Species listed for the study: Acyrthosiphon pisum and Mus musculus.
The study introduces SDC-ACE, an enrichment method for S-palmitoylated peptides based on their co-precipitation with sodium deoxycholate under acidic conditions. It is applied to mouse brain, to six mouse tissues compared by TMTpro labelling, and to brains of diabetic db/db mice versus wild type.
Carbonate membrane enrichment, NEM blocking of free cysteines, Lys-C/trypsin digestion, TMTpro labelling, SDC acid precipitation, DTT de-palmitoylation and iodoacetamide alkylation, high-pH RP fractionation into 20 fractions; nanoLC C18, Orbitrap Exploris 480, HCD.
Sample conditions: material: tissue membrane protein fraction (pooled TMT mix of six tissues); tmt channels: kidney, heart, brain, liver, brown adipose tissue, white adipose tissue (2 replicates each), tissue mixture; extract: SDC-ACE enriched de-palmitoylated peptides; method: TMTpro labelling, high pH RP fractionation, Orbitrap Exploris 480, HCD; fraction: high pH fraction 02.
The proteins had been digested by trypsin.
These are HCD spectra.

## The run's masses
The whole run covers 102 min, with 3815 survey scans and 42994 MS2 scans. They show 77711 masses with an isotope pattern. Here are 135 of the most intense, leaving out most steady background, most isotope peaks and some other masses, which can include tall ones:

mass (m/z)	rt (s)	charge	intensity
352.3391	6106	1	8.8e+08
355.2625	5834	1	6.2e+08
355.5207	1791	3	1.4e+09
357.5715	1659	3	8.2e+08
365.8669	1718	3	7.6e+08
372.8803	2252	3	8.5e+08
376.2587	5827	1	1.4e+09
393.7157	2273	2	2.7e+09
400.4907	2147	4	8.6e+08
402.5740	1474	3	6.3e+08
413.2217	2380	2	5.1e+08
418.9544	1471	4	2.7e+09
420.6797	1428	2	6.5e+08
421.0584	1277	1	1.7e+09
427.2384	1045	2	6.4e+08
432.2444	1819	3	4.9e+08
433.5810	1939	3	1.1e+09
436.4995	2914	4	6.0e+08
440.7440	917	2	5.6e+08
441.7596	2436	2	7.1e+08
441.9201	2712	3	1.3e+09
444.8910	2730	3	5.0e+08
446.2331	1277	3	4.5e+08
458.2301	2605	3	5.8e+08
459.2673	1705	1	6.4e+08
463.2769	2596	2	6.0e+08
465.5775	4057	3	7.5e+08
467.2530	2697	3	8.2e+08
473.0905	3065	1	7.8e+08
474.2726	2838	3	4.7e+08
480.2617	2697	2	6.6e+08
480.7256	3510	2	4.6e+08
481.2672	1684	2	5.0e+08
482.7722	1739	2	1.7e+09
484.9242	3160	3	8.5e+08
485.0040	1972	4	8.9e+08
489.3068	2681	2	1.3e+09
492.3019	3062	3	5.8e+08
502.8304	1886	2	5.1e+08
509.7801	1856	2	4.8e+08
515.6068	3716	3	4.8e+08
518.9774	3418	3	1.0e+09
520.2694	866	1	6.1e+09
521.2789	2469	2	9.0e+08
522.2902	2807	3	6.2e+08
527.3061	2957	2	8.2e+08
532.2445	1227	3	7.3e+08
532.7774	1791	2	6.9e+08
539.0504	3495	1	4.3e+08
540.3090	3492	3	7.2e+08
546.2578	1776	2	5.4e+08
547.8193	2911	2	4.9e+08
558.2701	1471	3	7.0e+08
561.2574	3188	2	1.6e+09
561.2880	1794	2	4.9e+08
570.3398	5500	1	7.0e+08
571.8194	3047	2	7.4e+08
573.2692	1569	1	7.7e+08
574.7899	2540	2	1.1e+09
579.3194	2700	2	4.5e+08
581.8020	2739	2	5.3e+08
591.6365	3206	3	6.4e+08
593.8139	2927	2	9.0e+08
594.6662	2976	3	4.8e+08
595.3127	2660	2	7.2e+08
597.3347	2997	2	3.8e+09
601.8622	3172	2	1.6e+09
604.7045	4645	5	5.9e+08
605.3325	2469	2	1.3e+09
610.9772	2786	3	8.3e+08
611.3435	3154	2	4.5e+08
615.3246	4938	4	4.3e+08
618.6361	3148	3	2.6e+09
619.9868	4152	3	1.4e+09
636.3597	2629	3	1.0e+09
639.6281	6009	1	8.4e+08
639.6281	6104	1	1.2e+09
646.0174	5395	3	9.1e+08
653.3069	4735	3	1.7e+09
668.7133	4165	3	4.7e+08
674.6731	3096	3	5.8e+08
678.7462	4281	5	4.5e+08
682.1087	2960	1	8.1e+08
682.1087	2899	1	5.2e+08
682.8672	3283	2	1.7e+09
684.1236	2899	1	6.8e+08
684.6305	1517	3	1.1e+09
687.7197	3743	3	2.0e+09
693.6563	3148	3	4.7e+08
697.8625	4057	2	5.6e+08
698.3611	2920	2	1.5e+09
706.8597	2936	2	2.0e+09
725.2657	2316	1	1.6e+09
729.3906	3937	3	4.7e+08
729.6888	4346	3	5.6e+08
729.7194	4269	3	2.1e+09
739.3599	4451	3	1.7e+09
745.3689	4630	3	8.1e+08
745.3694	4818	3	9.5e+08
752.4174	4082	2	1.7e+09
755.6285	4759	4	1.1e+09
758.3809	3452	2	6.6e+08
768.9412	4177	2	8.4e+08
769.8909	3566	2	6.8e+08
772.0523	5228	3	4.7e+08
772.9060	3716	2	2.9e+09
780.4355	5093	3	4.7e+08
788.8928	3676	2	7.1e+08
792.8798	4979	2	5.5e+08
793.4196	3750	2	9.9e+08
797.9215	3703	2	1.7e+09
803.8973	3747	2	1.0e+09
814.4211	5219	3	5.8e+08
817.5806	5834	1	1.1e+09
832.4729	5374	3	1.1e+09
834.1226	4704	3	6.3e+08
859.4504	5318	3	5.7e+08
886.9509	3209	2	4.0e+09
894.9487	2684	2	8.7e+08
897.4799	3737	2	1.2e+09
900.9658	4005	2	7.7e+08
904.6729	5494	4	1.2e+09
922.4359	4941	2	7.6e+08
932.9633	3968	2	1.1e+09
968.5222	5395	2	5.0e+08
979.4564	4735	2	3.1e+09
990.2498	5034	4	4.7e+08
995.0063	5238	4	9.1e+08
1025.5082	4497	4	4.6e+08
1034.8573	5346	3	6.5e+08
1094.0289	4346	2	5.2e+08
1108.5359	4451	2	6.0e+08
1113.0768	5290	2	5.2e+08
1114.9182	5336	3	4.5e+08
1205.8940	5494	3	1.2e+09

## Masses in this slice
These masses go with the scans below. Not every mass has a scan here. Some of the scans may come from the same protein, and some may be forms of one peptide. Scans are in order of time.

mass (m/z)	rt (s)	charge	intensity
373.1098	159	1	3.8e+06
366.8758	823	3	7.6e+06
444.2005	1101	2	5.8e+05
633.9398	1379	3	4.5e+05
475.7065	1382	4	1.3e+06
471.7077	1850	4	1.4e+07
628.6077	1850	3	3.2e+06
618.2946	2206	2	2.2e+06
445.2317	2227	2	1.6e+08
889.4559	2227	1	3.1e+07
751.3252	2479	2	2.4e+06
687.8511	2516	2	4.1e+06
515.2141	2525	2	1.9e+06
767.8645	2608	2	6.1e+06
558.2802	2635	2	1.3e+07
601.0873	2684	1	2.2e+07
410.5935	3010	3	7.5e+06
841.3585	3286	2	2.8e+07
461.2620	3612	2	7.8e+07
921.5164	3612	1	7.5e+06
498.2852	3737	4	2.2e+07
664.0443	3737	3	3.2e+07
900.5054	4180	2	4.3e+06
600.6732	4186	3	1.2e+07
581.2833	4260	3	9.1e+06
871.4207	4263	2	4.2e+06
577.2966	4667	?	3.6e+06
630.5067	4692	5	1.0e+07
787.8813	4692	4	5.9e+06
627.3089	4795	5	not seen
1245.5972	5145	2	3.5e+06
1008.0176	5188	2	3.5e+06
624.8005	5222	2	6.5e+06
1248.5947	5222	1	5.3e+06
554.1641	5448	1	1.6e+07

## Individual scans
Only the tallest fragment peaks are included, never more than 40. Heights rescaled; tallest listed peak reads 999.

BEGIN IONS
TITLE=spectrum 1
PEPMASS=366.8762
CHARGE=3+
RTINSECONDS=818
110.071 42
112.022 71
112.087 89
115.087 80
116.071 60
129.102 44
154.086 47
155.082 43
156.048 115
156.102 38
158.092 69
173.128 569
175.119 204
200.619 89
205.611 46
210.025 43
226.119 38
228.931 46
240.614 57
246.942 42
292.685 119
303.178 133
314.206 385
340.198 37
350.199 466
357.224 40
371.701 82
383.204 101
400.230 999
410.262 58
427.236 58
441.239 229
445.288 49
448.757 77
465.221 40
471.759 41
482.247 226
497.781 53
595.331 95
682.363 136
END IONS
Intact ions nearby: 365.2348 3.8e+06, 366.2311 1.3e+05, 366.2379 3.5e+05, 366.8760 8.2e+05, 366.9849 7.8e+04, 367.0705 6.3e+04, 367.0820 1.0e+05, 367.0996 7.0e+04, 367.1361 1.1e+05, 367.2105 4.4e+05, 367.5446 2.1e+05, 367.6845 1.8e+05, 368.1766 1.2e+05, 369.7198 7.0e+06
Fragment assignments: 175.119 y1, 303.178 y3, 400.230 y4, 200.619 y4^2+, 371.701 y7^2+, 357.224 b3, 292.685 b5^2+, 350.199 b6^2+, 427.236 b8^2+, 158.092 y1-17, 383.204 y4-17, 441.239 y8-17^2+, 497.781 y9-17^2+, 340.198 b3-17, 682.363 b6-17, 173.128 a2, 155.082 internal PG, 226.119 internal PGA, 112.087 imm(R-17)
Sequences that fit:
#1 SIRARDPGAR (prob. 99%)
Source protein: Apoptosis-inducing factor 1, mitochondrial (Aifm1, Q9Z0X1)

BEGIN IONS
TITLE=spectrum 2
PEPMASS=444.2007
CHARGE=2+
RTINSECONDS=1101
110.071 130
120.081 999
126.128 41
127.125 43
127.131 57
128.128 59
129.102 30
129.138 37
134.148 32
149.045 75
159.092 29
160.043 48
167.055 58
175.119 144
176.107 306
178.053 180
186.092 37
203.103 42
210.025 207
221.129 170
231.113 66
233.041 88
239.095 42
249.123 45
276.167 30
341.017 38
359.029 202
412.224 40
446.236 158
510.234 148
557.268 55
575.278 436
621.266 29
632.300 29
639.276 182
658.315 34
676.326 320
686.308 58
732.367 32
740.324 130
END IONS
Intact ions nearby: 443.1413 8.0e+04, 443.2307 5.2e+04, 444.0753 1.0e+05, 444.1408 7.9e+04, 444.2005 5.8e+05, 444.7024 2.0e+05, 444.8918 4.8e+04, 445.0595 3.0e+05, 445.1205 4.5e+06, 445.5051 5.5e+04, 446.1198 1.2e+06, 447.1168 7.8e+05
Fragment assignments: 175.119 y1, 276.167 y2, 510.234 y4, 639.276 y5, 740.324 y6, 249.123 b2, 446.236 y4-64, 575.278 y5-64, 621.266 y5-18, 676.326 y6-64, 231.113 b2-18, 221.129 a2, 120.081 imm(F)
Sequences that fit:
#1 FTESM(ox)TR (prob. 99%)
Source protein: Asc-type amino acid transporter 1 (Slc7a10, P63115)

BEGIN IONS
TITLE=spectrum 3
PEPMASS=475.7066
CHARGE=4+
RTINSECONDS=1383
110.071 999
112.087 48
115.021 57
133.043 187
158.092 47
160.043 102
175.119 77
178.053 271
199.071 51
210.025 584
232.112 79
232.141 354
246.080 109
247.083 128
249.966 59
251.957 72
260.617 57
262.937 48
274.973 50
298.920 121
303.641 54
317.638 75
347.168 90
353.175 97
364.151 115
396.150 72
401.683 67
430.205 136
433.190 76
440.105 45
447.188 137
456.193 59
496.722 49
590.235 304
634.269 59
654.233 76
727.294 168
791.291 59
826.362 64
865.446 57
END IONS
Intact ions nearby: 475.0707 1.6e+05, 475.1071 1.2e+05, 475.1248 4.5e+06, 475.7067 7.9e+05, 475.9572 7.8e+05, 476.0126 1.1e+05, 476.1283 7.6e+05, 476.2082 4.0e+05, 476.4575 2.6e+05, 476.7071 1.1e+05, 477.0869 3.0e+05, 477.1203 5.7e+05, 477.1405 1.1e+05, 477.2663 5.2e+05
Fragment assignments: 175.119 y1, 232.141 y2, 347.168 y3, 654.233 y5, 791.291 y6, 396.150 y6^2+, 456.193 b7^2+, 158.092 y1-17, 430.205 y4-64, 590.235 y5-64, 727.294 y6-64, 364.151 y6-64^2+, 826.362 y7-64, 260.617 b4-18^2+, 634.269 b5-18, 317.638 b5-18^2+, 447.188 b7-18^2+, 496.722 b8-18^2+, 110.071 imm(H), 112.087 imm(R-17), 133.043 imm(C(cam))
Sequences that fit:
#1 EDHRNVC(cam)VVHC(cam)M(ox)DGR (prob. 90%)
Source protein: Cyclin-G-associated kinase (Gak, Q99KY4)

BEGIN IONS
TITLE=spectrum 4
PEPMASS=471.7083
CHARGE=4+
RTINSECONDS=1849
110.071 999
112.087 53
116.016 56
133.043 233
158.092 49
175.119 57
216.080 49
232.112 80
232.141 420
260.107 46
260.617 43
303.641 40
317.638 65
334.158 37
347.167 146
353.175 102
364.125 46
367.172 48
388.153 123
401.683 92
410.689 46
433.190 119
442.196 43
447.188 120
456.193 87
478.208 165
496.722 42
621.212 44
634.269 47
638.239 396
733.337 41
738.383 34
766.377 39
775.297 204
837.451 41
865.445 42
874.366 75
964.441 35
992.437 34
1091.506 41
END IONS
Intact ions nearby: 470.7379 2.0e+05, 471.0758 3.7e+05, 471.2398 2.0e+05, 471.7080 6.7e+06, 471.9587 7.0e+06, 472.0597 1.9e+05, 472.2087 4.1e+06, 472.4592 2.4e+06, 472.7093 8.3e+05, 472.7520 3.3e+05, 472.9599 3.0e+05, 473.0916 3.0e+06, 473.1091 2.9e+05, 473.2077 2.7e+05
Against scan 3, this peptide measures about 15.99 Da lighter. Shared peaks include that scan's b7^2+, y1, y2 and y3. Shifted by that mass, divided by the ion's charge: scan 3's y5 to 638.239, y6 to 775.297, y6^2+ to 388.153.
Fragment assignments: 175.119 y1, 232.141 y2, 347.167 y3, 478.208 y4, 638.239 y5, 775.297 y6, 388.153 y6^2+, 874.366 y7, 410.689 y13^4+, 456.193 b7^2+, 158.092 y1-17, 621.212 y5-17, 364.125 b3-18, 260.617 b4-18^2+, 634.269 b5-18, 317.638 b5-18^2+, 733.337 b6-18, 367.172 b6-18^2+, 447.188 b7-18^2+, 992.437 b8-18, 496.722 b8-18^2+, 1091.506 b9-18, 232.112 internal VC(cam)-28, 260.107 internal VC(cam), 110.071 imm(H), 112.087 imm(R-17), 133.043 imm(C(cam))
Sequences that fit:
#1 EDHRNVC(cam)VVHC(cam)MDGR (prob. 99%)
Source protein: Cyclin-G-associated kinase (Gak, Q99KY4)

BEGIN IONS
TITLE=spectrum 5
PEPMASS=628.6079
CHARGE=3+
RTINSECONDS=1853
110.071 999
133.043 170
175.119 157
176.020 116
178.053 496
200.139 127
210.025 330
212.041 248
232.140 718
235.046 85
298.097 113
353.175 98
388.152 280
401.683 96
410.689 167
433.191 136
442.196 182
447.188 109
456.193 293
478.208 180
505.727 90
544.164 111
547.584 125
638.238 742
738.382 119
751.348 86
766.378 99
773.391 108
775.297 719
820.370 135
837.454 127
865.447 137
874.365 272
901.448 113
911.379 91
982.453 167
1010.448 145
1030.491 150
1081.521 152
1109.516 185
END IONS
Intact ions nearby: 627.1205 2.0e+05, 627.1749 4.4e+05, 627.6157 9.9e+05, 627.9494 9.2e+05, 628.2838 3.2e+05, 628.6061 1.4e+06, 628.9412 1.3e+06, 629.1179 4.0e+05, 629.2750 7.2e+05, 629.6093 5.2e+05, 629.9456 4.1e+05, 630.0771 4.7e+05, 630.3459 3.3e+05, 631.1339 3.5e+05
The same neutral mass as scan 4, in a different charge state and at about the same time. The peaks in common include that scan's b7^2+, y1, y2, y4, y5, y6, y6^2+ and y7.
Fragment assignments: 175.119 y1, 232.140 y2, 478.208 y4, 638.238 y5, 775.297 y6, 388.152 y6^2+, 874.365 y7, 820.370 y13^2+, 751.348 b6, 911.379 b7, 456.193 b7^2+, 1010.448 b8, 505.727 b8^2+, 1109.516 b9, 447.188 b7-18^2+, 982.453 a8, 1081.521 a9, 298.097 internal HC(cam), 544.164 internal HC(cam)MD, 110.071 imm(H), 133.043 imm(C(cam))
Sequences that fit:
#1 EDHRNVC(cam)VVHC(cam)MDGR (prob. 99%)
Source protein: Cyclin-G-associated kinase (Gak, Q99KY4)

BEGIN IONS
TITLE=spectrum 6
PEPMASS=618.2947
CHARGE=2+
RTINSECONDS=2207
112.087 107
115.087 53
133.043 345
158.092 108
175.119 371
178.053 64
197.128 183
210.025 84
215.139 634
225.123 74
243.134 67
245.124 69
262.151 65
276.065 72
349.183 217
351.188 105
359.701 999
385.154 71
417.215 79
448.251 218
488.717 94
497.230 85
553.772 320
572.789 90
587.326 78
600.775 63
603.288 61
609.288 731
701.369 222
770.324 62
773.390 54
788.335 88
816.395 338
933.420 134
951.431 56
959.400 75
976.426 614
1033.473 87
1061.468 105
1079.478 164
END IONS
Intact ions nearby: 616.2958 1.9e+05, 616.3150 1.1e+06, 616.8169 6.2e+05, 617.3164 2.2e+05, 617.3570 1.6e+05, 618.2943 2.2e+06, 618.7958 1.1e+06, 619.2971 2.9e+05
Fragment assignments: 175.119 y1, 262.151 y2, 349.183 y3, 448.251 y4, 359.701 y6^2+, 417.215 y7^2+, 497.230 y8^2+, 553.772 y9^2+, 243.134 b2, 788.335 b6, 1061.468 b9, 158.092 y1-17, 245.124 y2-17, 587.326 y5-17, 701.369 y6-17, 351.188 y6-17^2+, 816.395 y7-17, 976.426 y8-17, 488.717 y8-17^2+, 225.123 b2-18, 385.154 b3-18, 770.324 b6-18, 215.139 a2, 1033.473 a9, 609.288 parent-18^2+, 276.065 internal C(cam)D, 112.087 imm(R-17), 133.043 imm(C(cam))
Sequences that fit:
#1 ELC(cam)DNRVSSR (prob. 99%)
Source protein: Cytochrome b-c1 complex subunit 6, mitochondrial (Uqcrh, P99028)

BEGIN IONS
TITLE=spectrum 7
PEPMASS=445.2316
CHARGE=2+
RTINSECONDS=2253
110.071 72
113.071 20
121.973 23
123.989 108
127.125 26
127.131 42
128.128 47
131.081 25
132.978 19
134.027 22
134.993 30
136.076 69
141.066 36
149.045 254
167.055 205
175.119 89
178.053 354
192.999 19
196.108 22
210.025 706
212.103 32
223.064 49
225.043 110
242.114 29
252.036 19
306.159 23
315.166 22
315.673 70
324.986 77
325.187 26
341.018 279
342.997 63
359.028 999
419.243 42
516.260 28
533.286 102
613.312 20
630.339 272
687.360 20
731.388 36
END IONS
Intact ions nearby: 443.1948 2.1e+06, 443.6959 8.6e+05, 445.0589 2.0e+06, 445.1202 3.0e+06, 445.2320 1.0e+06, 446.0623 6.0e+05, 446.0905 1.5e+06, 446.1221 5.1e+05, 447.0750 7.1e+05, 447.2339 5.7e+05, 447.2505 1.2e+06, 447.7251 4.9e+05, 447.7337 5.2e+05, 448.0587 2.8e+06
Fragment assignments: 175.119 y1, 306.159 y2, 419.243 y3, 533.286 y4, 630.339 y5, 315.673 y5^2+, 731.388 y6, 516.260 y4-17, 613.312 y5-17, 141.066 b2-18, 242.114 b3-18, 131.081 a2
Sequences that fit:
#1 GTTPNLMR (prob. 99%)
Source protein: Mitochondrial brown fat uncoupling protein 1 (Ucp1, P12242)

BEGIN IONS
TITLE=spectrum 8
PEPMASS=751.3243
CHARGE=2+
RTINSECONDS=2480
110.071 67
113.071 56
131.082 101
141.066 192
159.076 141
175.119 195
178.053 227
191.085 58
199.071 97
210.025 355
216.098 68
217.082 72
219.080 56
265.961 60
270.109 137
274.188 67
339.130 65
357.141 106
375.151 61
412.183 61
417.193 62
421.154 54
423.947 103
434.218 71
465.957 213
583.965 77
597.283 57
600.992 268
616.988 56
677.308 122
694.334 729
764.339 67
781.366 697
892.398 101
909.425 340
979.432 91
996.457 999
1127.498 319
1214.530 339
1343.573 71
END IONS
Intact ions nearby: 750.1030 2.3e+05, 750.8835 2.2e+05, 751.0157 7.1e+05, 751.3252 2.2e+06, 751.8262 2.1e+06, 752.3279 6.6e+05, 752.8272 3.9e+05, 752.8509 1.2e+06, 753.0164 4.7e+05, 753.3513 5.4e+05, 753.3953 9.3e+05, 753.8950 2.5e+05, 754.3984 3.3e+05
Fragment assignments: 175.119 y1, 274.188 y2, 434.218 y3, 597.283 y4, 694.334 y5, 781.366 y6, 909.425 y7, 996.457 y8, 1127.498 y9, 1214.530 y10, 1343.573 y11, 159.076 b2, 375.151 b4, 417.193 y3-17, 677.308 y5-17, 764.339 y6-17, 892.398 y7-17, 979.432 y8-17, 141.066 b2-18, 270.109 b3-18, 357.141 b4-18, 131.082 a2, 191.085 internal SM-28, 199.071 internal ES-18, 216.098 internal SQ, 217.082 internal ES, 219.080 internal SM, 421.154 internal PYC(cam)
Sequences that fit:
#1 GTESMSQSPYC(cam)VR (prob. 99%)
Source protein: 3-ketoacyl-CoA thiolase, mitochondrial (Acaa2, Q8BWT1)

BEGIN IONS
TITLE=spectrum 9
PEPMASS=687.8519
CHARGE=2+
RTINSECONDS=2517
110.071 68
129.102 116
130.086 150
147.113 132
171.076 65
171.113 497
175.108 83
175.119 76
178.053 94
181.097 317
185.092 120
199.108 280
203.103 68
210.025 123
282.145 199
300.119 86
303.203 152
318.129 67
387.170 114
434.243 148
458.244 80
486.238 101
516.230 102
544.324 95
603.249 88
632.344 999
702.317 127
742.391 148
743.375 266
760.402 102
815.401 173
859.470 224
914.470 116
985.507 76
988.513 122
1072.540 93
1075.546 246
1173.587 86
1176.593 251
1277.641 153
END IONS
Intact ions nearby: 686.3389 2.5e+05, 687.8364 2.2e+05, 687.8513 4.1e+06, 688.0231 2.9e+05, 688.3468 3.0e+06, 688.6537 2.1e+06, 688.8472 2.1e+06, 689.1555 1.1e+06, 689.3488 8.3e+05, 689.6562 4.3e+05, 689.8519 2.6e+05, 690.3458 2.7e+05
Fragment assignments: 147.113 y1, 303.203 y3, 434.243 y4, 632.344 y6, 760.402 y7, 859.470 y8, 988.513 y9, 1075.546 y10, 1176.593 y11, 1277.641 y12, 199.108 b2, 516.230 b5, 129.102 y1-18, 130.086 y1-17, 742.391 y7-18, 743.375 y7-17, 181.097 b2-18, 282.145 b3-18, 171.113 a2, 175.108 internal TT-28, 185.092 internal TT-18, 203.103 internal TT, 300.119 internal TSE-18, 318.129 internal TSE, 387.170 internal PTMG, 486.238 internal PTMGV
Sequences that fit:
#1 PTTSEVQPTMGVK (prob. 99%)
Source protein: Mitochondrial brown fat uncoupling protein 1 (Ucp1, P12242)

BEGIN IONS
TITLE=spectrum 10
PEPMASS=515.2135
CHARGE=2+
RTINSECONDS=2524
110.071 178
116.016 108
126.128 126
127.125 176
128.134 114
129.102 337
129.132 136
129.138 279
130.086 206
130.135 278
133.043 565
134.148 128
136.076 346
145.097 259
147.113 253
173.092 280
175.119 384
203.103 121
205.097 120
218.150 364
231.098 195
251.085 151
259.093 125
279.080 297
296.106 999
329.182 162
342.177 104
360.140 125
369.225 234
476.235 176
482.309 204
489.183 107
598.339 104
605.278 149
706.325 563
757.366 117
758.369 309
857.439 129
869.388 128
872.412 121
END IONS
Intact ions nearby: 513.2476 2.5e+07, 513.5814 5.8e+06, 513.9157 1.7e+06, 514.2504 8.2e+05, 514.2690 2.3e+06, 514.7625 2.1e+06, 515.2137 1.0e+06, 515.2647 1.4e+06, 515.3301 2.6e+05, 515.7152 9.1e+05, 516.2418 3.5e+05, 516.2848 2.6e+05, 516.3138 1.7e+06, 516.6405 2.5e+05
Fragment assignments: 147.113 y1, 218.150 y2, 476.235 y4, 605.278 y5, 706.325 y6, 869.388 y7, 129.102 y1-18, 130.086 y1-17, 329.182 y3-18, 133.043 a1, 296.106 a2, 203.103 internal TE-28, 231.098 internal TE, 259.093 internal EE, 360.140 internal TEE, 489.183 internal TEEE, 136.076 imm(Y)
Sequences that fit:
#1 C(cam)YTEEEAK (prob. 99%)
Source protein: Cytochrome c1, heme protein, mitochondrial (Cyc1, Q9D0M3)

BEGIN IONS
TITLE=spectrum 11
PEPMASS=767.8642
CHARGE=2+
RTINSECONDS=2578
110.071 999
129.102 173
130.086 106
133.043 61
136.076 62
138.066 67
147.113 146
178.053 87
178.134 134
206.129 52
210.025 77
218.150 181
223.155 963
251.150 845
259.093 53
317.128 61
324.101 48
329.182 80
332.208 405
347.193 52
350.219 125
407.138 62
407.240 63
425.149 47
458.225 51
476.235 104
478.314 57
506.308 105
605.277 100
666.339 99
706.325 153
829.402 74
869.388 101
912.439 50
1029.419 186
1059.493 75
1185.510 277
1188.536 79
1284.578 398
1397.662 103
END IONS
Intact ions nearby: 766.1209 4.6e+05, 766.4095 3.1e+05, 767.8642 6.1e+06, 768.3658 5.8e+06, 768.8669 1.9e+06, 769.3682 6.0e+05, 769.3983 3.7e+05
Compared with scan 10, the neutral mass is about 505.30 Da heavier. Shared peaks include that scan's y1, y2, y4, y5, y6 and y7.
Fragment assignments: 147.113 y1, 218.150 y2, 347.193 y3, 476.235 y4, 605.277 y5, 706.325 y6, 869.388 y7, 1029.419 y8, 1185.510 y10, 1284.578 y11, 1397.662 y12, 251.150 b2, 350.219 b3, 407.240 b4, 506.308 b5, 666.339 b6, 829.402 b7, 1059.493 b9, 1188.536 b10, 129.102 y1-18, 130.086 y1-17, 329.182 y3-18, 458.225 y4-18, 332.208 b3-18, 912.439 b8-18, 223.155 a2, 478.314 a5, 259.093 internal EE, 317.128 internal GVC(cam), 324.101 internal C(cam)Y, 407.138 internal C(cam)YT-18, 425.149 internal C(cam)YT, 110.071 imm(H), 133.043 imm(C(cam)), 136.076 imm(Y)
Sequences that fit:
#1 HLVGVC(cam)YTEEEAK (prob. 99%)
Source protein: Cytochrome c1, heme protein, mitochondrial (Cyc1, Q9D0M3)

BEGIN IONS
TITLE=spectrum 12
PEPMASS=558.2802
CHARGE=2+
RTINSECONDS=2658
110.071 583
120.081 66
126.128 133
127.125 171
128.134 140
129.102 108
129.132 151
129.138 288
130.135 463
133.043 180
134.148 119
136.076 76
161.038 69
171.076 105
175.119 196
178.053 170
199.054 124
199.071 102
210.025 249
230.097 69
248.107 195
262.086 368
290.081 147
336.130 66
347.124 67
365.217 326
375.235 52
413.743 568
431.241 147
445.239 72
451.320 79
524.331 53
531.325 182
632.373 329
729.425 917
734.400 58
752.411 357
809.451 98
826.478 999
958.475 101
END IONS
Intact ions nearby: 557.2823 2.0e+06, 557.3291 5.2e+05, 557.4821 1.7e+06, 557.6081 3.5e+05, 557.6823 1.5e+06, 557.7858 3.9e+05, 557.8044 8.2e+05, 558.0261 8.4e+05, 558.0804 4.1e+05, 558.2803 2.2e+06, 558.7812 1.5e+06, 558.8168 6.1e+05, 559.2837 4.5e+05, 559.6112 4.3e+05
Fragment assignments: 175.119 y1, 375.235 y3, 531.325 y5, 632.373 y6, 729.425 y7, 365.217 y7^2+, 826.478 y8, 413.743 y8^2+, 290.081 b2, 809.451 y8-17, 133.043 a1, 262.086 a2
Sequences that fit:
#1 C(cam)EPPTGVSLR (prob. 99%)
Source protein: Cytochrome c1, heme protein, mitochondrial (Cyc1, Q9D0M3)

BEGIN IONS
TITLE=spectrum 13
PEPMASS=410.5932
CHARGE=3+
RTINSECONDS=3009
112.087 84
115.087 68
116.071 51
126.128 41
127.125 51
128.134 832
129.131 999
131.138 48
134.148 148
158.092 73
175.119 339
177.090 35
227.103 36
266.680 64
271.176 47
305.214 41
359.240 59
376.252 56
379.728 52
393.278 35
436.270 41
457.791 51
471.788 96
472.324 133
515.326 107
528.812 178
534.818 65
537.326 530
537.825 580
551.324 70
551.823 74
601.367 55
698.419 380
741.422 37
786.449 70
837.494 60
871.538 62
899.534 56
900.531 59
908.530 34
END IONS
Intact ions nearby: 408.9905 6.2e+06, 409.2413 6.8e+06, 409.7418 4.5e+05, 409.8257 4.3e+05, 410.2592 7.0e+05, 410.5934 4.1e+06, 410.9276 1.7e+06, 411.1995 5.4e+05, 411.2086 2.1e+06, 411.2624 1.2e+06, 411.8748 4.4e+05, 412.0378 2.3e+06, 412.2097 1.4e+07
Fragment assignments: 175.119 y1, 359.240 y3, 472.324 y4, 515.326 y9^2+, 871.538 b8, 158.092 y1-17, 271.176 y2-17, 899.534 y8-17, 112.087 imm(R-17), 900.531 y8-17 isotope
Sequences that fit:
#1 SLIVLTMLALR (prob. 65%)
Source protein: Butyrophilin-like protein 9 (Btnl9, Q8BJE2), if the peptide is right

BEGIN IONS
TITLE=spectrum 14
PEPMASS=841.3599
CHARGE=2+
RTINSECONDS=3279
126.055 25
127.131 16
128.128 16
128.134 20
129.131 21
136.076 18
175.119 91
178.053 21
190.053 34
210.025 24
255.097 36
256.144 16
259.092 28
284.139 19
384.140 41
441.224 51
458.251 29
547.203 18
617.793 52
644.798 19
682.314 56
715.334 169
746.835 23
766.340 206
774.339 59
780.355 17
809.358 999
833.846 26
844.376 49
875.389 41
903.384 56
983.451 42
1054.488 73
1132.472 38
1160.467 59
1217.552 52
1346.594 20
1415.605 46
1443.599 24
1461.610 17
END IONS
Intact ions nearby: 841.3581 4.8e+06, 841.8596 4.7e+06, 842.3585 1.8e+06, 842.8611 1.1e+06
Fragment assignments: 175.119 y1, 458.251 y3, 715.334 y5, 844.376 y6, 617.793 y9^2+, 682.314 y10^2+, 746.835 y11^2+, 190.053 b1, 441.224 y3-17, 983.451 y7-17, 1054.488 y8-17, 1217.552 y9-17, 1346.594 y10-17, 255.097 b2-64, 384.140 b3-64, 547.203 b4-64, 774.339 b6-64, 903.384 b7-64, 1160.467 b9-64, 1443.599 b11-64, 809.358 parent-64^2+, 136.076 imm(Y)
Sequences that fit:
#1 (ac)-M(ox)EEYAREPC(cam)PWR (prob. 99%)
Source protein: Mitochondrial import inner membrane translocase subunit Tim17-B (Timm17b, Q9Z0V7) (or a close relative)

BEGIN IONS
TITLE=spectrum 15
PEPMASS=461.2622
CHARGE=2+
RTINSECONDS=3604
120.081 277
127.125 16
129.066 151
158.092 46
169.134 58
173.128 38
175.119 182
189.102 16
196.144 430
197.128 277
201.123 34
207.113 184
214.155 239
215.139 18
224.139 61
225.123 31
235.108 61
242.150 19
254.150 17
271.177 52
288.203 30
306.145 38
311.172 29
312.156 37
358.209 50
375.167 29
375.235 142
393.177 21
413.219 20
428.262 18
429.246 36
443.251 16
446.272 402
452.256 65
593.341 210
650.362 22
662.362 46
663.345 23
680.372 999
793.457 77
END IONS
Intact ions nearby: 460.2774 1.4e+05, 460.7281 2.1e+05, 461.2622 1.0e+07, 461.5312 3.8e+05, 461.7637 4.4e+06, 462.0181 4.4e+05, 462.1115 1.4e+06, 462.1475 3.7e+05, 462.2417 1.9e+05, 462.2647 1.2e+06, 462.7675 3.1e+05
Fragment assignments: 175.119 y1, 288.203 y2, 375.235 y3, 446.272 y4, 593.341 y5, 680.372 y6, 793.457 y7, 242.150 b2, 158.092 y1-17, 271.177 y2-17, 358.209 y3-17, 428.262 y4-18, 429.246 y4-17, 662.362 y6-18, 663.345 y6-17, 224.139 b2-18, 225.123 b2-17, 311.172 b3-18, 312.156 b3-17, 214.155 a2, 452.256 parent-18^2+, 173.128 internal IS-28, 201.123 internal IS, 207.113 internal SF-28, 235.108 internal SF, 306.145 internal SFA, 393.177 internal SFAS, 120.081 imm(F)
Sequences that fit:
#1 QISFASLR (prob. 99%)
Source protein: Mitochondrial brown fat uncoupling protein 1 (Ucp1, P12242)

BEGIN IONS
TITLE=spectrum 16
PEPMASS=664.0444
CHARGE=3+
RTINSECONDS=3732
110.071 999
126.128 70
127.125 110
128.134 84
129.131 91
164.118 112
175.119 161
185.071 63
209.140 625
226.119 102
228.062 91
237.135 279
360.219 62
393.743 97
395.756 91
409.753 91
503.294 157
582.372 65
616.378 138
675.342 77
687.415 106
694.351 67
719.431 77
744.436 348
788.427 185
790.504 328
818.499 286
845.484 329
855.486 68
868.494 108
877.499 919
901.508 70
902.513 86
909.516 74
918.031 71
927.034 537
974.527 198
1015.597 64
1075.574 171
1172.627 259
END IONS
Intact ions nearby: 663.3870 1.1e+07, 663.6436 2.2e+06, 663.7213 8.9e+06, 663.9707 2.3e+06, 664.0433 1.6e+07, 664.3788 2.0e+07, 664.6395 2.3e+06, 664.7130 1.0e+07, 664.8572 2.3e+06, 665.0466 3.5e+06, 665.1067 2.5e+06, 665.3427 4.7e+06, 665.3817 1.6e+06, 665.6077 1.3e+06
Fragment assignments: 175.119 y1, 503.294 y4, 616.378 y5, 687.415 y6, 744.436 y7, 845.484 y8, 974.527 y9, 1075.574 y10, 1172.627 y11, 877.499 y17^2+, 927.034 y18^2+, 237.135 b2, 719.431 b7, 360.219 b7^2+, 818.499 b8, 409.753 b8^2+, 868.494 y17-18^2+, 918.031 y18-18^2+, 209.140 a2, 790.504 a8, 110.071 imm(H)
Sequences that fit:
#1 HVGLRVGVPTETGALTLNR (prob. 99%)
Source protein: 3-ketoacyl-CoA thiolase, mitochondrial (Acaa2, Q8BWT1)

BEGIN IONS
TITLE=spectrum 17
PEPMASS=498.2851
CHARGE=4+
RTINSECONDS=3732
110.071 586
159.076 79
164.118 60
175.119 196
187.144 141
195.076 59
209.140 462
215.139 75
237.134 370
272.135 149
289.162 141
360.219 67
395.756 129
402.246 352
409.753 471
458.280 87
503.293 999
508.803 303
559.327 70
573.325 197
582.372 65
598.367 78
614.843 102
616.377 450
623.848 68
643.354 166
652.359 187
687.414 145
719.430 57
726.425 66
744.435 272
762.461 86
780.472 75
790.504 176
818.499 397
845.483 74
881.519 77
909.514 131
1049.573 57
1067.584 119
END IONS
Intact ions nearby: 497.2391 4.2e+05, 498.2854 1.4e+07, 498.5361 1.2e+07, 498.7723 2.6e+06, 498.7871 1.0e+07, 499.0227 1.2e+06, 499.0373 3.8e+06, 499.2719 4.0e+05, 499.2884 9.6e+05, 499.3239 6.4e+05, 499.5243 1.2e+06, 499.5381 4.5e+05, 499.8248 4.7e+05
The same neutral mass as scan 16, in a different charge state and at about the same time. Recurring here: that scan's b8, b8^2+, y1, y4, y5, y6, y7 and y8.
Fragment assignments: 175.119 y1, 289.162 y2, 402.246 y3, 503.293 y4, 616.377 y5, 687.414 y6, 744.435 y7, 845.483 y8, 237.134 b2, 719.430 b7, 360.219 b7^2+, 818.499 b8, 409.753 b8^2+, 458.280 b9^2+, 508.803 b10^2+, 573.325 b11^2+, 623.848 b12^2+, 652.359 b13^2+, 272.135 y2-17, 598.367 y5-18, 726.425 y7-18, 614.843 b12-18^2+, 643.354 b13-18^2+, 209.140 a2, 790.504 a8, 159.076 internal TG, 187.144 internal LT-28, 215.139 internal LT, 110.071 imm(H)
Sequences that fit:
#1 HVGLRVGVPTETGALTLNR (prob. 99%)
Source protein: 3-ketoacyl-CoA thiolase, mitochondrial (Acaa2, Q8BWT1)

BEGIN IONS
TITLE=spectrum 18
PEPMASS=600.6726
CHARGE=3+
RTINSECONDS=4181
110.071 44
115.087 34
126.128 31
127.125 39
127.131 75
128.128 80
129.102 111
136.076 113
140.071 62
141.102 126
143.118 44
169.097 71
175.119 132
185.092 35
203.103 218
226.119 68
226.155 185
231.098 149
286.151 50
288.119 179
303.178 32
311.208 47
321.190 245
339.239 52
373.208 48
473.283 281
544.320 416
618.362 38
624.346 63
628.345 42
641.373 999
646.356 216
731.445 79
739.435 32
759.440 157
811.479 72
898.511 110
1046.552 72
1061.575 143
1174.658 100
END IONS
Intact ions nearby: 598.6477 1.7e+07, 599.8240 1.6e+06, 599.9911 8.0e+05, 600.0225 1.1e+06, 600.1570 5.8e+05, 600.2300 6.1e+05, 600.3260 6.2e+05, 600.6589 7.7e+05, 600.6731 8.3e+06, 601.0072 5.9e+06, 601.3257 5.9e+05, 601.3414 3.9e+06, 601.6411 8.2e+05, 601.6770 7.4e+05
Fragment assignments: 175.119 y1, 303.178 y2, 473.283 y4, 544.320 y5, 641.373 y6, 321.190 y6^2+, 811.479 y8, 898.511 y9, 1061.575 y10, 1174.658 y11, 231.098 b2, 288.119 b3, 739.435 b7, 1046.552 b10, 286.151 y2-17, 624.346 y6-17, 203.103 a2, 141.102 internal PA-28, 169.097 internal PA, 226.119 internal PAG, 226.155 internal PK, 339.239 internal LPK, 646.356 internal PKLYSG, 136.076 imm(Y)
Sequences that fit:
#1 TEGLPKLYSGLPAGIQR (prob. 99%)
Source protein: Mitochondrial brown fat uncoupling protein 1 (Ucp1, P12242)

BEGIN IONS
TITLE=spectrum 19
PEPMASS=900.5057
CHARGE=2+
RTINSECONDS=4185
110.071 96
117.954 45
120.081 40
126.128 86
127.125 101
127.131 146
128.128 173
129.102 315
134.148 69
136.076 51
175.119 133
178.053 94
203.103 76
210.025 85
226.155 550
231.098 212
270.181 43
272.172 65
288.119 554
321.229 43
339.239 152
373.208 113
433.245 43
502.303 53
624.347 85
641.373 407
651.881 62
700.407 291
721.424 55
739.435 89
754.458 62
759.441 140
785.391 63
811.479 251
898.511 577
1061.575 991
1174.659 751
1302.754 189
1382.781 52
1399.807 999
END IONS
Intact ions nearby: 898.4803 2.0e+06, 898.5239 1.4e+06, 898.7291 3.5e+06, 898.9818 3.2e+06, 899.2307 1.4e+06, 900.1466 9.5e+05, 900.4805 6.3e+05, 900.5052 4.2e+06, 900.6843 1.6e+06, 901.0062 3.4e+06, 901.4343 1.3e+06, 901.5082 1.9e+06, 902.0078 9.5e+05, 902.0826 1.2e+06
The same neutral mass as scan 18, at another charge and at about the same time. Recurring here: that scan's b3, b7, y1, y6, y8, y9, y10 and y11.
Fragment assignments: 175.119 y1, 641.373 y6, 754.458 y7, 811.479 y8, 898.511 y9, 1061.575 y10, 1174.659 y11, 1302.754 y12, 651.881 y12^2+, 1399.807 y13, 700.407 y13^2+, 231.098 b2, 288.119 b3, 739.435 b7, 624.347 y6-17, 1382.781 y13-17, 721.424 b7-18, 203.103 a2, 226.155 internal PK, 339.239 internal LPK, 502.303 internal PKLY, 136.076 imm(Y)
Sequences that fit:
#1 TEGLPKLYSGLPAGIQR (prob. 99%)
Source protein: Mitochondrial brown fat uncoupling protein 1 (Ucp1, P12242)

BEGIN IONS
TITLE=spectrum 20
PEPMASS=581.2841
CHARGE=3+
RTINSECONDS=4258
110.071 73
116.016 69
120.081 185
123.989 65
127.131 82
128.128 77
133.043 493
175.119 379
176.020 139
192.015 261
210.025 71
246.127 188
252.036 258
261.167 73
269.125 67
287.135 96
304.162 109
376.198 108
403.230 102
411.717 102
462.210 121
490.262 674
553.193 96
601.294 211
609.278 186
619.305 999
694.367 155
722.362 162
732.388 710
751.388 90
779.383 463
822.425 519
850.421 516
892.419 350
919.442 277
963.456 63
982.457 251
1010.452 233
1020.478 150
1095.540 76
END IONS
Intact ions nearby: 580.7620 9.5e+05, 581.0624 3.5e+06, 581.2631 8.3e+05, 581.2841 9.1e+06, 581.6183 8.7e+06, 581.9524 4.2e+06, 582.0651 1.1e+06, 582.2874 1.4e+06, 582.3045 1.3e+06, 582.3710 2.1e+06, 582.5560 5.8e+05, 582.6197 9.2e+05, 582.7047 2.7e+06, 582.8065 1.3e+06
Fragment assignments: 175.119 y1, 304.162 y2, 403.230 y3, 490.262 y4, 619.305 y5, 732.388 y6, 892.419 y7, 963.456 y8, 1020.478 y9, 462.210 b3, 609.278 b4, 722.362 b5, 779.383 b6, 850.421 b7, 1010.452 b8, 287.135 y2-17, 601.294 y5-18, 694.367 a5, 751.388 a6, 822.425 a7, 982.457 a8, 120.081 imm(F), 133.043 imm(C(cam))
Sequences that fit:
#1 SRW(diox)FLGAC(cam)LESVER (prob. 85%)
Source protein: Butyrophilin-like protein 9 (Btnl9, Q8BJE2)

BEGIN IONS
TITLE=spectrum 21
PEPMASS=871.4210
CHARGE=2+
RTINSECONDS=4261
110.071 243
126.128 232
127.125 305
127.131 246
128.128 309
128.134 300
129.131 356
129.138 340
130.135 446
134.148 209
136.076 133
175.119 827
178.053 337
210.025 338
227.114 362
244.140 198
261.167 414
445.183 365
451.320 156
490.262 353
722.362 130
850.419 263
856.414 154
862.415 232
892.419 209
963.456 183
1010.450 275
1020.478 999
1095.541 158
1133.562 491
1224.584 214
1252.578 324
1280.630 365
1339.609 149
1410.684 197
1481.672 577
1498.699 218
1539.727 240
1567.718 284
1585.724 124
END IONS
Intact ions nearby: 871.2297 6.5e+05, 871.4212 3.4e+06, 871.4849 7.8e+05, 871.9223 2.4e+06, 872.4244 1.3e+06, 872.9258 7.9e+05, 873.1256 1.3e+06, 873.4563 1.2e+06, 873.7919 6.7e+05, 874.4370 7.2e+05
Same neutral mass as scan 20, in a different charge state and at about the same time. Shared peaks include scan 20's b5, b7, b8, y1, y4, y7, y8 and y9.
Fragment assignments: 175.119 y1, 490.262 y4, 892.419 y7, 963.456 y8, 1020.478 y9, 1133.562 y10, 1280.630 y11, 1498.699 y12, 244.140 b2, 722.362 b5, 850.419 b7, 1010.450 b8, 1252.578 b10, 1339.609 b11, 1567.718 b13, 1481.672 y12-17, 227.114 b2-17, 445.183 b3-17, 1224.584 a10, 1539.727 a13, 862.415 parent-18^2+
Sequences that fit:
#1 SRW(diox)FLGAC(cam)LESVER (prob. 90%)
Source protein: Butyrophilin-like protein 9 (Btnl9, Q8BJE2)

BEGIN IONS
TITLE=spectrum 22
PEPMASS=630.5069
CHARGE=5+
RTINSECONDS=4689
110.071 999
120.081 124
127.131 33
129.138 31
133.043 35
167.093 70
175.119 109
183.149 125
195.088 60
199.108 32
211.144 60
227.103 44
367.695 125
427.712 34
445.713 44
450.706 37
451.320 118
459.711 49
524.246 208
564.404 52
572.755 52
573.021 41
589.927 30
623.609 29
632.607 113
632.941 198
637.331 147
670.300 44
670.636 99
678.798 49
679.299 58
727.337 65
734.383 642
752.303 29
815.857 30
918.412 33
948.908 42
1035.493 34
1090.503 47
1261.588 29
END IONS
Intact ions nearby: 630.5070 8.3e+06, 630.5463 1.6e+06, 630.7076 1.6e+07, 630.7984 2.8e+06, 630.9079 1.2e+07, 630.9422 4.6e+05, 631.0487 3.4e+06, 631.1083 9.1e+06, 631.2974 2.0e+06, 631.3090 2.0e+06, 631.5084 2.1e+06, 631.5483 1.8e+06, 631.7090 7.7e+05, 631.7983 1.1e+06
Fragment assignments: 175.119 y1, 524.246 y4, 637.331 y5, 734.383 y6, 367.695 y6^2+, 195.088 b2, 918.412 b8, 459.711 b8^2+, 572.755 b10^2+, 678.798 b12^2+, 632.607 b16^3+, 670.300 b17^3+, 450.706 b8-18^2+, 167.093 a2, 183.149 internal PL-28, 199.108 internal TP, 211.144 internal PL, 227.103 internal PE, 752.303 internal PDIC(cam)HE, 110.071 imm(H), 120.081 imm(F), 133.043 imm(C(cam)), 632.941 b16^3+ isotope, 670.636 b17^3+ isotope, 679.299 b12^2+ isotope
Sequences that fit:
#1 HGSKPM(ox)YTPEPDIC(cam)HELLGHVPLFSDR (prob. 90%)
Source protein: Phenylalanine-4-hydroxylase (Pah, P16331)

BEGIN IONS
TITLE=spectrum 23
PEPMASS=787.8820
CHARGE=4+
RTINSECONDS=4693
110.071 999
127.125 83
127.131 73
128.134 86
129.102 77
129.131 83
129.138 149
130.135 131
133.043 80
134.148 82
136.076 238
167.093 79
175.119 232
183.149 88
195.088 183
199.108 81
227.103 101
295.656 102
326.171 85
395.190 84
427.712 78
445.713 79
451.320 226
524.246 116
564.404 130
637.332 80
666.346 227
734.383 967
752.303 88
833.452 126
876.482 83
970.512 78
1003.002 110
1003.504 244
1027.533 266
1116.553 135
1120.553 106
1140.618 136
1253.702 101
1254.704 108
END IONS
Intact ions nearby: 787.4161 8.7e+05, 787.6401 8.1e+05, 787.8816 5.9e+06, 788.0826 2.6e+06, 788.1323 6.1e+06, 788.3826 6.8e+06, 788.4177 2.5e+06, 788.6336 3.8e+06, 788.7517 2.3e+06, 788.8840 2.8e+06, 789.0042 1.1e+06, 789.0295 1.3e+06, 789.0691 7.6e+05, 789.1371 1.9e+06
The same neutral mass as scan 22, at another charge and at about the same time. Recurring here: that scan's b2, y1, y4, y5 and y6.
Fragment assignments: 175.119 y1, 524.246 y4, 637.332 y5, 734.383 y6, 833.452 y7, 970.512 y8, 1027.533 y9, 1140.618 y10, 1253.702 y11, 1003.002 y17^2+, 195.088 b2, 167.093 a2, 199.108 internal TP, 227.103 internal PE, 326.171 internal PDI, 752.303 internal PDIC(cam)HE, 110.071 imm(H), 133.043 imm(C(cam)), 136.076 imm(Y), 1003.504 y17^2+ isotope, 1254.704 y11 isotope
Sequences that fit:
#1 HGSKPM(ox)YTPEPDIC(cam)HELLGHVPLFSDR (prob. 90%)
Source protein: Phenylalanine-4-hydroxylase (Pah, P16331)

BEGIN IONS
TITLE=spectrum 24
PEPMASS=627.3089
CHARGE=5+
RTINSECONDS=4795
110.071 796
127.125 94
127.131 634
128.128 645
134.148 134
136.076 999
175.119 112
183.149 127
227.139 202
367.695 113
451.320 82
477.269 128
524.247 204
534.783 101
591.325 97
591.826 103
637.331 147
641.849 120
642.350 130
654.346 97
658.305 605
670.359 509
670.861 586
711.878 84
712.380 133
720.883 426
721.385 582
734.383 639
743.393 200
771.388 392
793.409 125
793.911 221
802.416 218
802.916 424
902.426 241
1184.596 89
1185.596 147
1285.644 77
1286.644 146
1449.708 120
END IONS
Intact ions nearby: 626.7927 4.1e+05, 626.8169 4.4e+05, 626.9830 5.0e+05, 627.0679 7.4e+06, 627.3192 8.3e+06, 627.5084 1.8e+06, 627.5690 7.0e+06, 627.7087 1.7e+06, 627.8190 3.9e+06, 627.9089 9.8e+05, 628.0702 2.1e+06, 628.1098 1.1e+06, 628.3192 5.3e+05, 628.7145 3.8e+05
Compared with scan 22, the neutral mass is about 15.99 Da lighter. Recurring here: that scan's y1, y4, y5, y6 and y6^2+. Shifted by that mass: that scan's b8 to 902.426.
Fragment assignments: 175.119 y1, 524.247 y4, 637.331 y5, 734.383 y6, 367.695 y6^2+, 902.426 b8, 110.071 imm(H), 136.076 imm(Y)
Sequences that fit:
#1 HGSKPMYTPEPDIC(cam)HELLGHVPLFSDR (prob. 60%)
Source protein: Phenylalanine-4-hydroxylase (Pah, P16331), if the peptide is right

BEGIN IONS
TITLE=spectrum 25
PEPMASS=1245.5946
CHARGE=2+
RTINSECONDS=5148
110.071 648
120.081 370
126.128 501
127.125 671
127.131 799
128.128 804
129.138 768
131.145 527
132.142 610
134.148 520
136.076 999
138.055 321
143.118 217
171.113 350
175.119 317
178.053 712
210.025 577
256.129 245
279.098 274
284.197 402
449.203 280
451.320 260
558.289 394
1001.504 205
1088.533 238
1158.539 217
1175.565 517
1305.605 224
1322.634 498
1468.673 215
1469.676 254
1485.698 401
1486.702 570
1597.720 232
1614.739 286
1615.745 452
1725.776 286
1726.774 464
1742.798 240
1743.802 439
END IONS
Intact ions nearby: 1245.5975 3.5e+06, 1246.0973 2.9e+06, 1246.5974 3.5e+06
Fragment assignments: 558.289 y6, 1001.504 y10, 1088.533 y11, 1175.565 y12, 1322.634 y13, 1485.698 y14, 1614.739 y15, 1742.798 y16, 171.113 b2, 284.197 b3, 1158.539 y12-17, 1305.605 y13-17, 1468.673 y14-17, 1597.720 y15-17, 1725.776 y16-17, 143.118 a2, 256.129 internal PAS, 449.203 internal GLYD, 120.081 imm(F), 136.076 imm(Y), 1469.676 y14-17 isotope, 1486.702 y14 isotope, 1615.745 y15 isotope, 1726.774 y16-17 isotope, 1743.802 y16 isotope
Sequences that fit:
#1 IGLYDSVQEYFSSGRETPASLGN (prob. 90%)
Source protein: Mitochondrial brown fat uncoupling protein 1 (Ucp1, P12242)

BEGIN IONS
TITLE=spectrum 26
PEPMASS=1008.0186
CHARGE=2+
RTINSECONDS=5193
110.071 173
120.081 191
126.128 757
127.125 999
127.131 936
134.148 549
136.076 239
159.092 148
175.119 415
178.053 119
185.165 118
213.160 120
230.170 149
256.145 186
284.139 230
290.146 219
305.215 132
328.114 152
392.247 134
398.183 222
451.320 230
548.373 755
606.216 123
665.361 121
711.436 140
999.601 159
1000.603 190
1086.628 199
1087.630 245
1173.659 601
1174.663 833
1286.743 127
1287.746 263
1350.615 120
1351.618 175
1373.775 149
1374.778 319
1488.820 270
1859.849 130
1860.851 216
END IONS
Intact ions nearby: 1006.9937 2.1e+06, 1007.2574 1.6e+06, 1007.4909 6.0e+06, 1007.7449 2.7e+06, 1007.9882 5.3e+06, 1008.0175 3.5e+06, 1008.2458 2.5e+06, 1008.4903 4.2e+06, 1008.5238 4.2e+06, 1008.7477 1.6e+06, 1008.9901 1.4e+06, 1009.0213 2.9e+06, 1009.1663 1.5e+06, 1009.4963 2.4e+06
Fragment assignments: 175.119 y1, 999.601 y11, 1086.628 y12, 1173.659 y13, 1286.743 y14, 1373.775 y15, 159.092 imm(W), 1000.603 y11 isotope, 1087.630 y12 isotope, 1174.663 y13 isotope
Sequences that fit:
#1 EDPWNSISSGALTGAVLAAR (prob. 90%)
Source protein: Mitochondrial import inner membrane translocase subunit Tim17-B (Timm17b, Q9Z0V7)

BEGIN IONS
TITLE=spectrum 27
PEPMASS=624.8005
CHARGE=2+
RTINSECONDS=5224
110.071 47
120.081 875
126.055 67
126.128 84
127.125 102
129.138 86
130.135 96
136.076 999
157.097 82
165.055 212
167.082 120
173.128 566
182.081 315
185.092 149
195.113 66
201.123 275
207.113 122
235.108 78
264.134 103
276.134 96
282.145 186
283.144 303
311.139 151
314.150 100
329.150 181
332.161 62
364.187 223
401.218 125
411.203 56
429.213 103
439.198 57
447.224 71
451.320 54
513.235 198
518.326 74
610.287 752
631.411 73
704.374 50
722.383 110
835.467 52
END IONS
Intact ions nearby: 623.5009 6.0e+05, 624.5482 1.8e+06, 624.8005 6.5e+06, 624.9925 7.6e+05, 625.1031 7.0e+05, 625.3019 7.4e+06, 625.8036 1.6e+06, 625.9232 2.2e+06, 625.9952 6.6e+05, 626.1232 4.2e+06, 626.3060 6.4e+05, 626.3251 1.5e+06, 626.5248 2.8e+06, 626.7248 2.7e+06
Fragment assignments: 182.081 y1, 329.150 y2, 513.235 y4, 610.287 y5, 201.123 b2, 364.187 b3, 311.139 y2-18, 173.128 a2, 157.097 internal PS-28, 167.082 internal PS-18, 185.092 internal PS, 195.113 internal PP, 207.113 internal SF-28, 235.108 internal SF, 264.134 internal PPS-18, 276.134 internal FQ, 282.145 internal PPS, 314.150 internal PSF-18, 332.161 internal PSF, 429.213 internal PPSF, 439.198 internal YFQ, 120.081 imm(F), 136.076 imm(Y)
Sequences that fit:
#1 SIYFQPPSFY (prob. 99%)
Source protein: Apoptosis-inducing factor 1, mitochondrial (Aifm1, Q9Z0X1)

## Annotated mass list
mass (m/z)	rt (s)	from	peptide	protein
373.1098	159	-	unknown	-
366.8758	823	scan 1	SIRARDPGAR	Aifm1
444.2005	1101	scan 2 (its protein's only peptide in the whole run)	FTESM(ox)TR	Slc7a10 (rests on one peptide)
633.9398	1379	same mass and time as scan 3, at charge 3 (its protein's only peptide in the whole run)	EDHRNVC(cam)VVHC(cam)M(ox)DGR	Gak (rests on one peptide)
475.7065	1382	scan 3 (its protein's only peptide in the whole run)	EDHRNVC(cam)VVHC(cam)M(ox)DGR	Gak (rests on one peptide)
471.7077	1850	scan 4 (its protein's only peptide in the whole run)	EDHRNVC(cam)VVHC(cam)MDGR	Gak (rests on one peptide)
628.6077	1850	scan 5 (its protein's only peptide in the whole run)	EDHRNVC(cam)VVHC(cam)MDGR	Gak (rests on one peptide)
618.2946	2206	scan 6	ELC(cam)DNRVSSR	Uqcrh
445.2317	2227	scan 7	GTTPNLMR	Ucp1
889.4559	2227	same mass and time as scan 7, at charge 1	GTTPNLMR	Ucp1
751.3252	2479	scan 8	GTESMSQSPYC(cam)VR	Acaa2
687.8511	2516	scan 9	PTTSEVQPTMGVK	Ucp1
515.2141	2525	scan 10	C(cam)YTEEEAK	Cyc1
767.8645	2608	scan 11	HLVGVC(cam)YTEEEAK	Cyc1
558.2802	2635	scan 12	C(cam)EPPTGVSLR	Cyc1
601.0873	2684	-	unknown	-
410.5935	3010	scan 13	SLIVLTMLALR (uncertain)	Btnl9, if the peptide is right
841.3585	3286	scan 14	(ac)-M(ox)EEYAREPC(cam)PWR	Timm17b (or a close relative)
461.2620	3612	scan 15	QISFASLR	Ucp1
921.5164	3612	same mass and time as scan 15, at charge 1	QISFASLR	Ucp1
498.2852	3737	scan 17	HVGLRVGVPTETGALTLNR	Acaa2
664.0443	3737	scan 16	HVGLRVGVPTETGALTLNR	Acaa2
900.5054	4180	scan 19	TEGLPKLYSGLPAGIQR	Ucp1
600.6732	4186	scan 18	TEGLPKLYSGLPAGIQR	Ucp1
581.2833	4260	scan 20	SRW(diox)FLGAC(cam)LESVER	Btnl9
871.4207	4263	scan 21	SRW(diox)FLGAC(cam)LESVER	Btnl9
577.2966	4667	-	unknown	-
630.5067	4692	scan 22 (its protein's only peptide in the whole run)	HGSKPM(ox)YTPEPDIC(cam)HELLGHVPLFSDR	Pah (rests on one peptide)
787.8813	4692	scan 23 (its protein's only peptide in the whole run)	HGSKPM(ox)YTPEPDIC(cam)HELLGHVPLFSDR	Pah (rests on one peptide)
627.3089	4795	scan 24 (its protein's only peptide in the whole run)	HGSKPMYTPEPDIC(cam)HELLGHVPLFSDR (uncertain)	Pah, if the peptide is right (rests on one peptide)
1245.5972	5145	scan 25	IGLYDSVQEYFSSGRETPASLGN	Ucp1
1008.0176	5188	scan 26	EDPWNSISSGALTGAVLAAR	Timm17b
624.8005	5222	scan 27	SIYFQPPSFY	Aifm1
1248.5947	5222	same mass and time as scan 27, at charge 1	SIYFQPPSFY	Aifm1
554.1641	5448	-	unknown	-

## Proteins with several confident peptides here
- Scans 1 and 27: 2 peptides of Apoptosis-inducing factor 1, mitochondrial (Aifm1, Q9Z0X1). These scans cover residues 148-157 and 201-210 of its 612 residues.
- Scans 7, 9, 15, 18, 19 and 25: 5 peptides of Mitochondrial brown fat uncoupling protein 1 (Ucp1, P12242). These scans cover residues 4-16, 68-115 and 176-183 of its 307 residues.
- Scans 8, 16 and 17: 2 peptides of 3-ketoacyl-CoA thiolase, mitochondrial (Acaa2, Q8BWT1). These scans cover residues 72-90 and 118-130 of its 397 residues.
- Scans 10, 11 and 12: 3 peptides of Cytochrome c1, heme protein, mitochondrial (Cyc1, Q9D0M3). These scans cover residues 134-146 and 219-228 of its 325 residues.
- Scans 14 and 26: 2 peptides of Mitochondrial import inner membrane translocase subunit Tim17-B (Timm17b, Q9Z0V7). These scans cover residues 1-12 and 87-106 of its 172 residues. 1 of the peptides could also come from a close relative.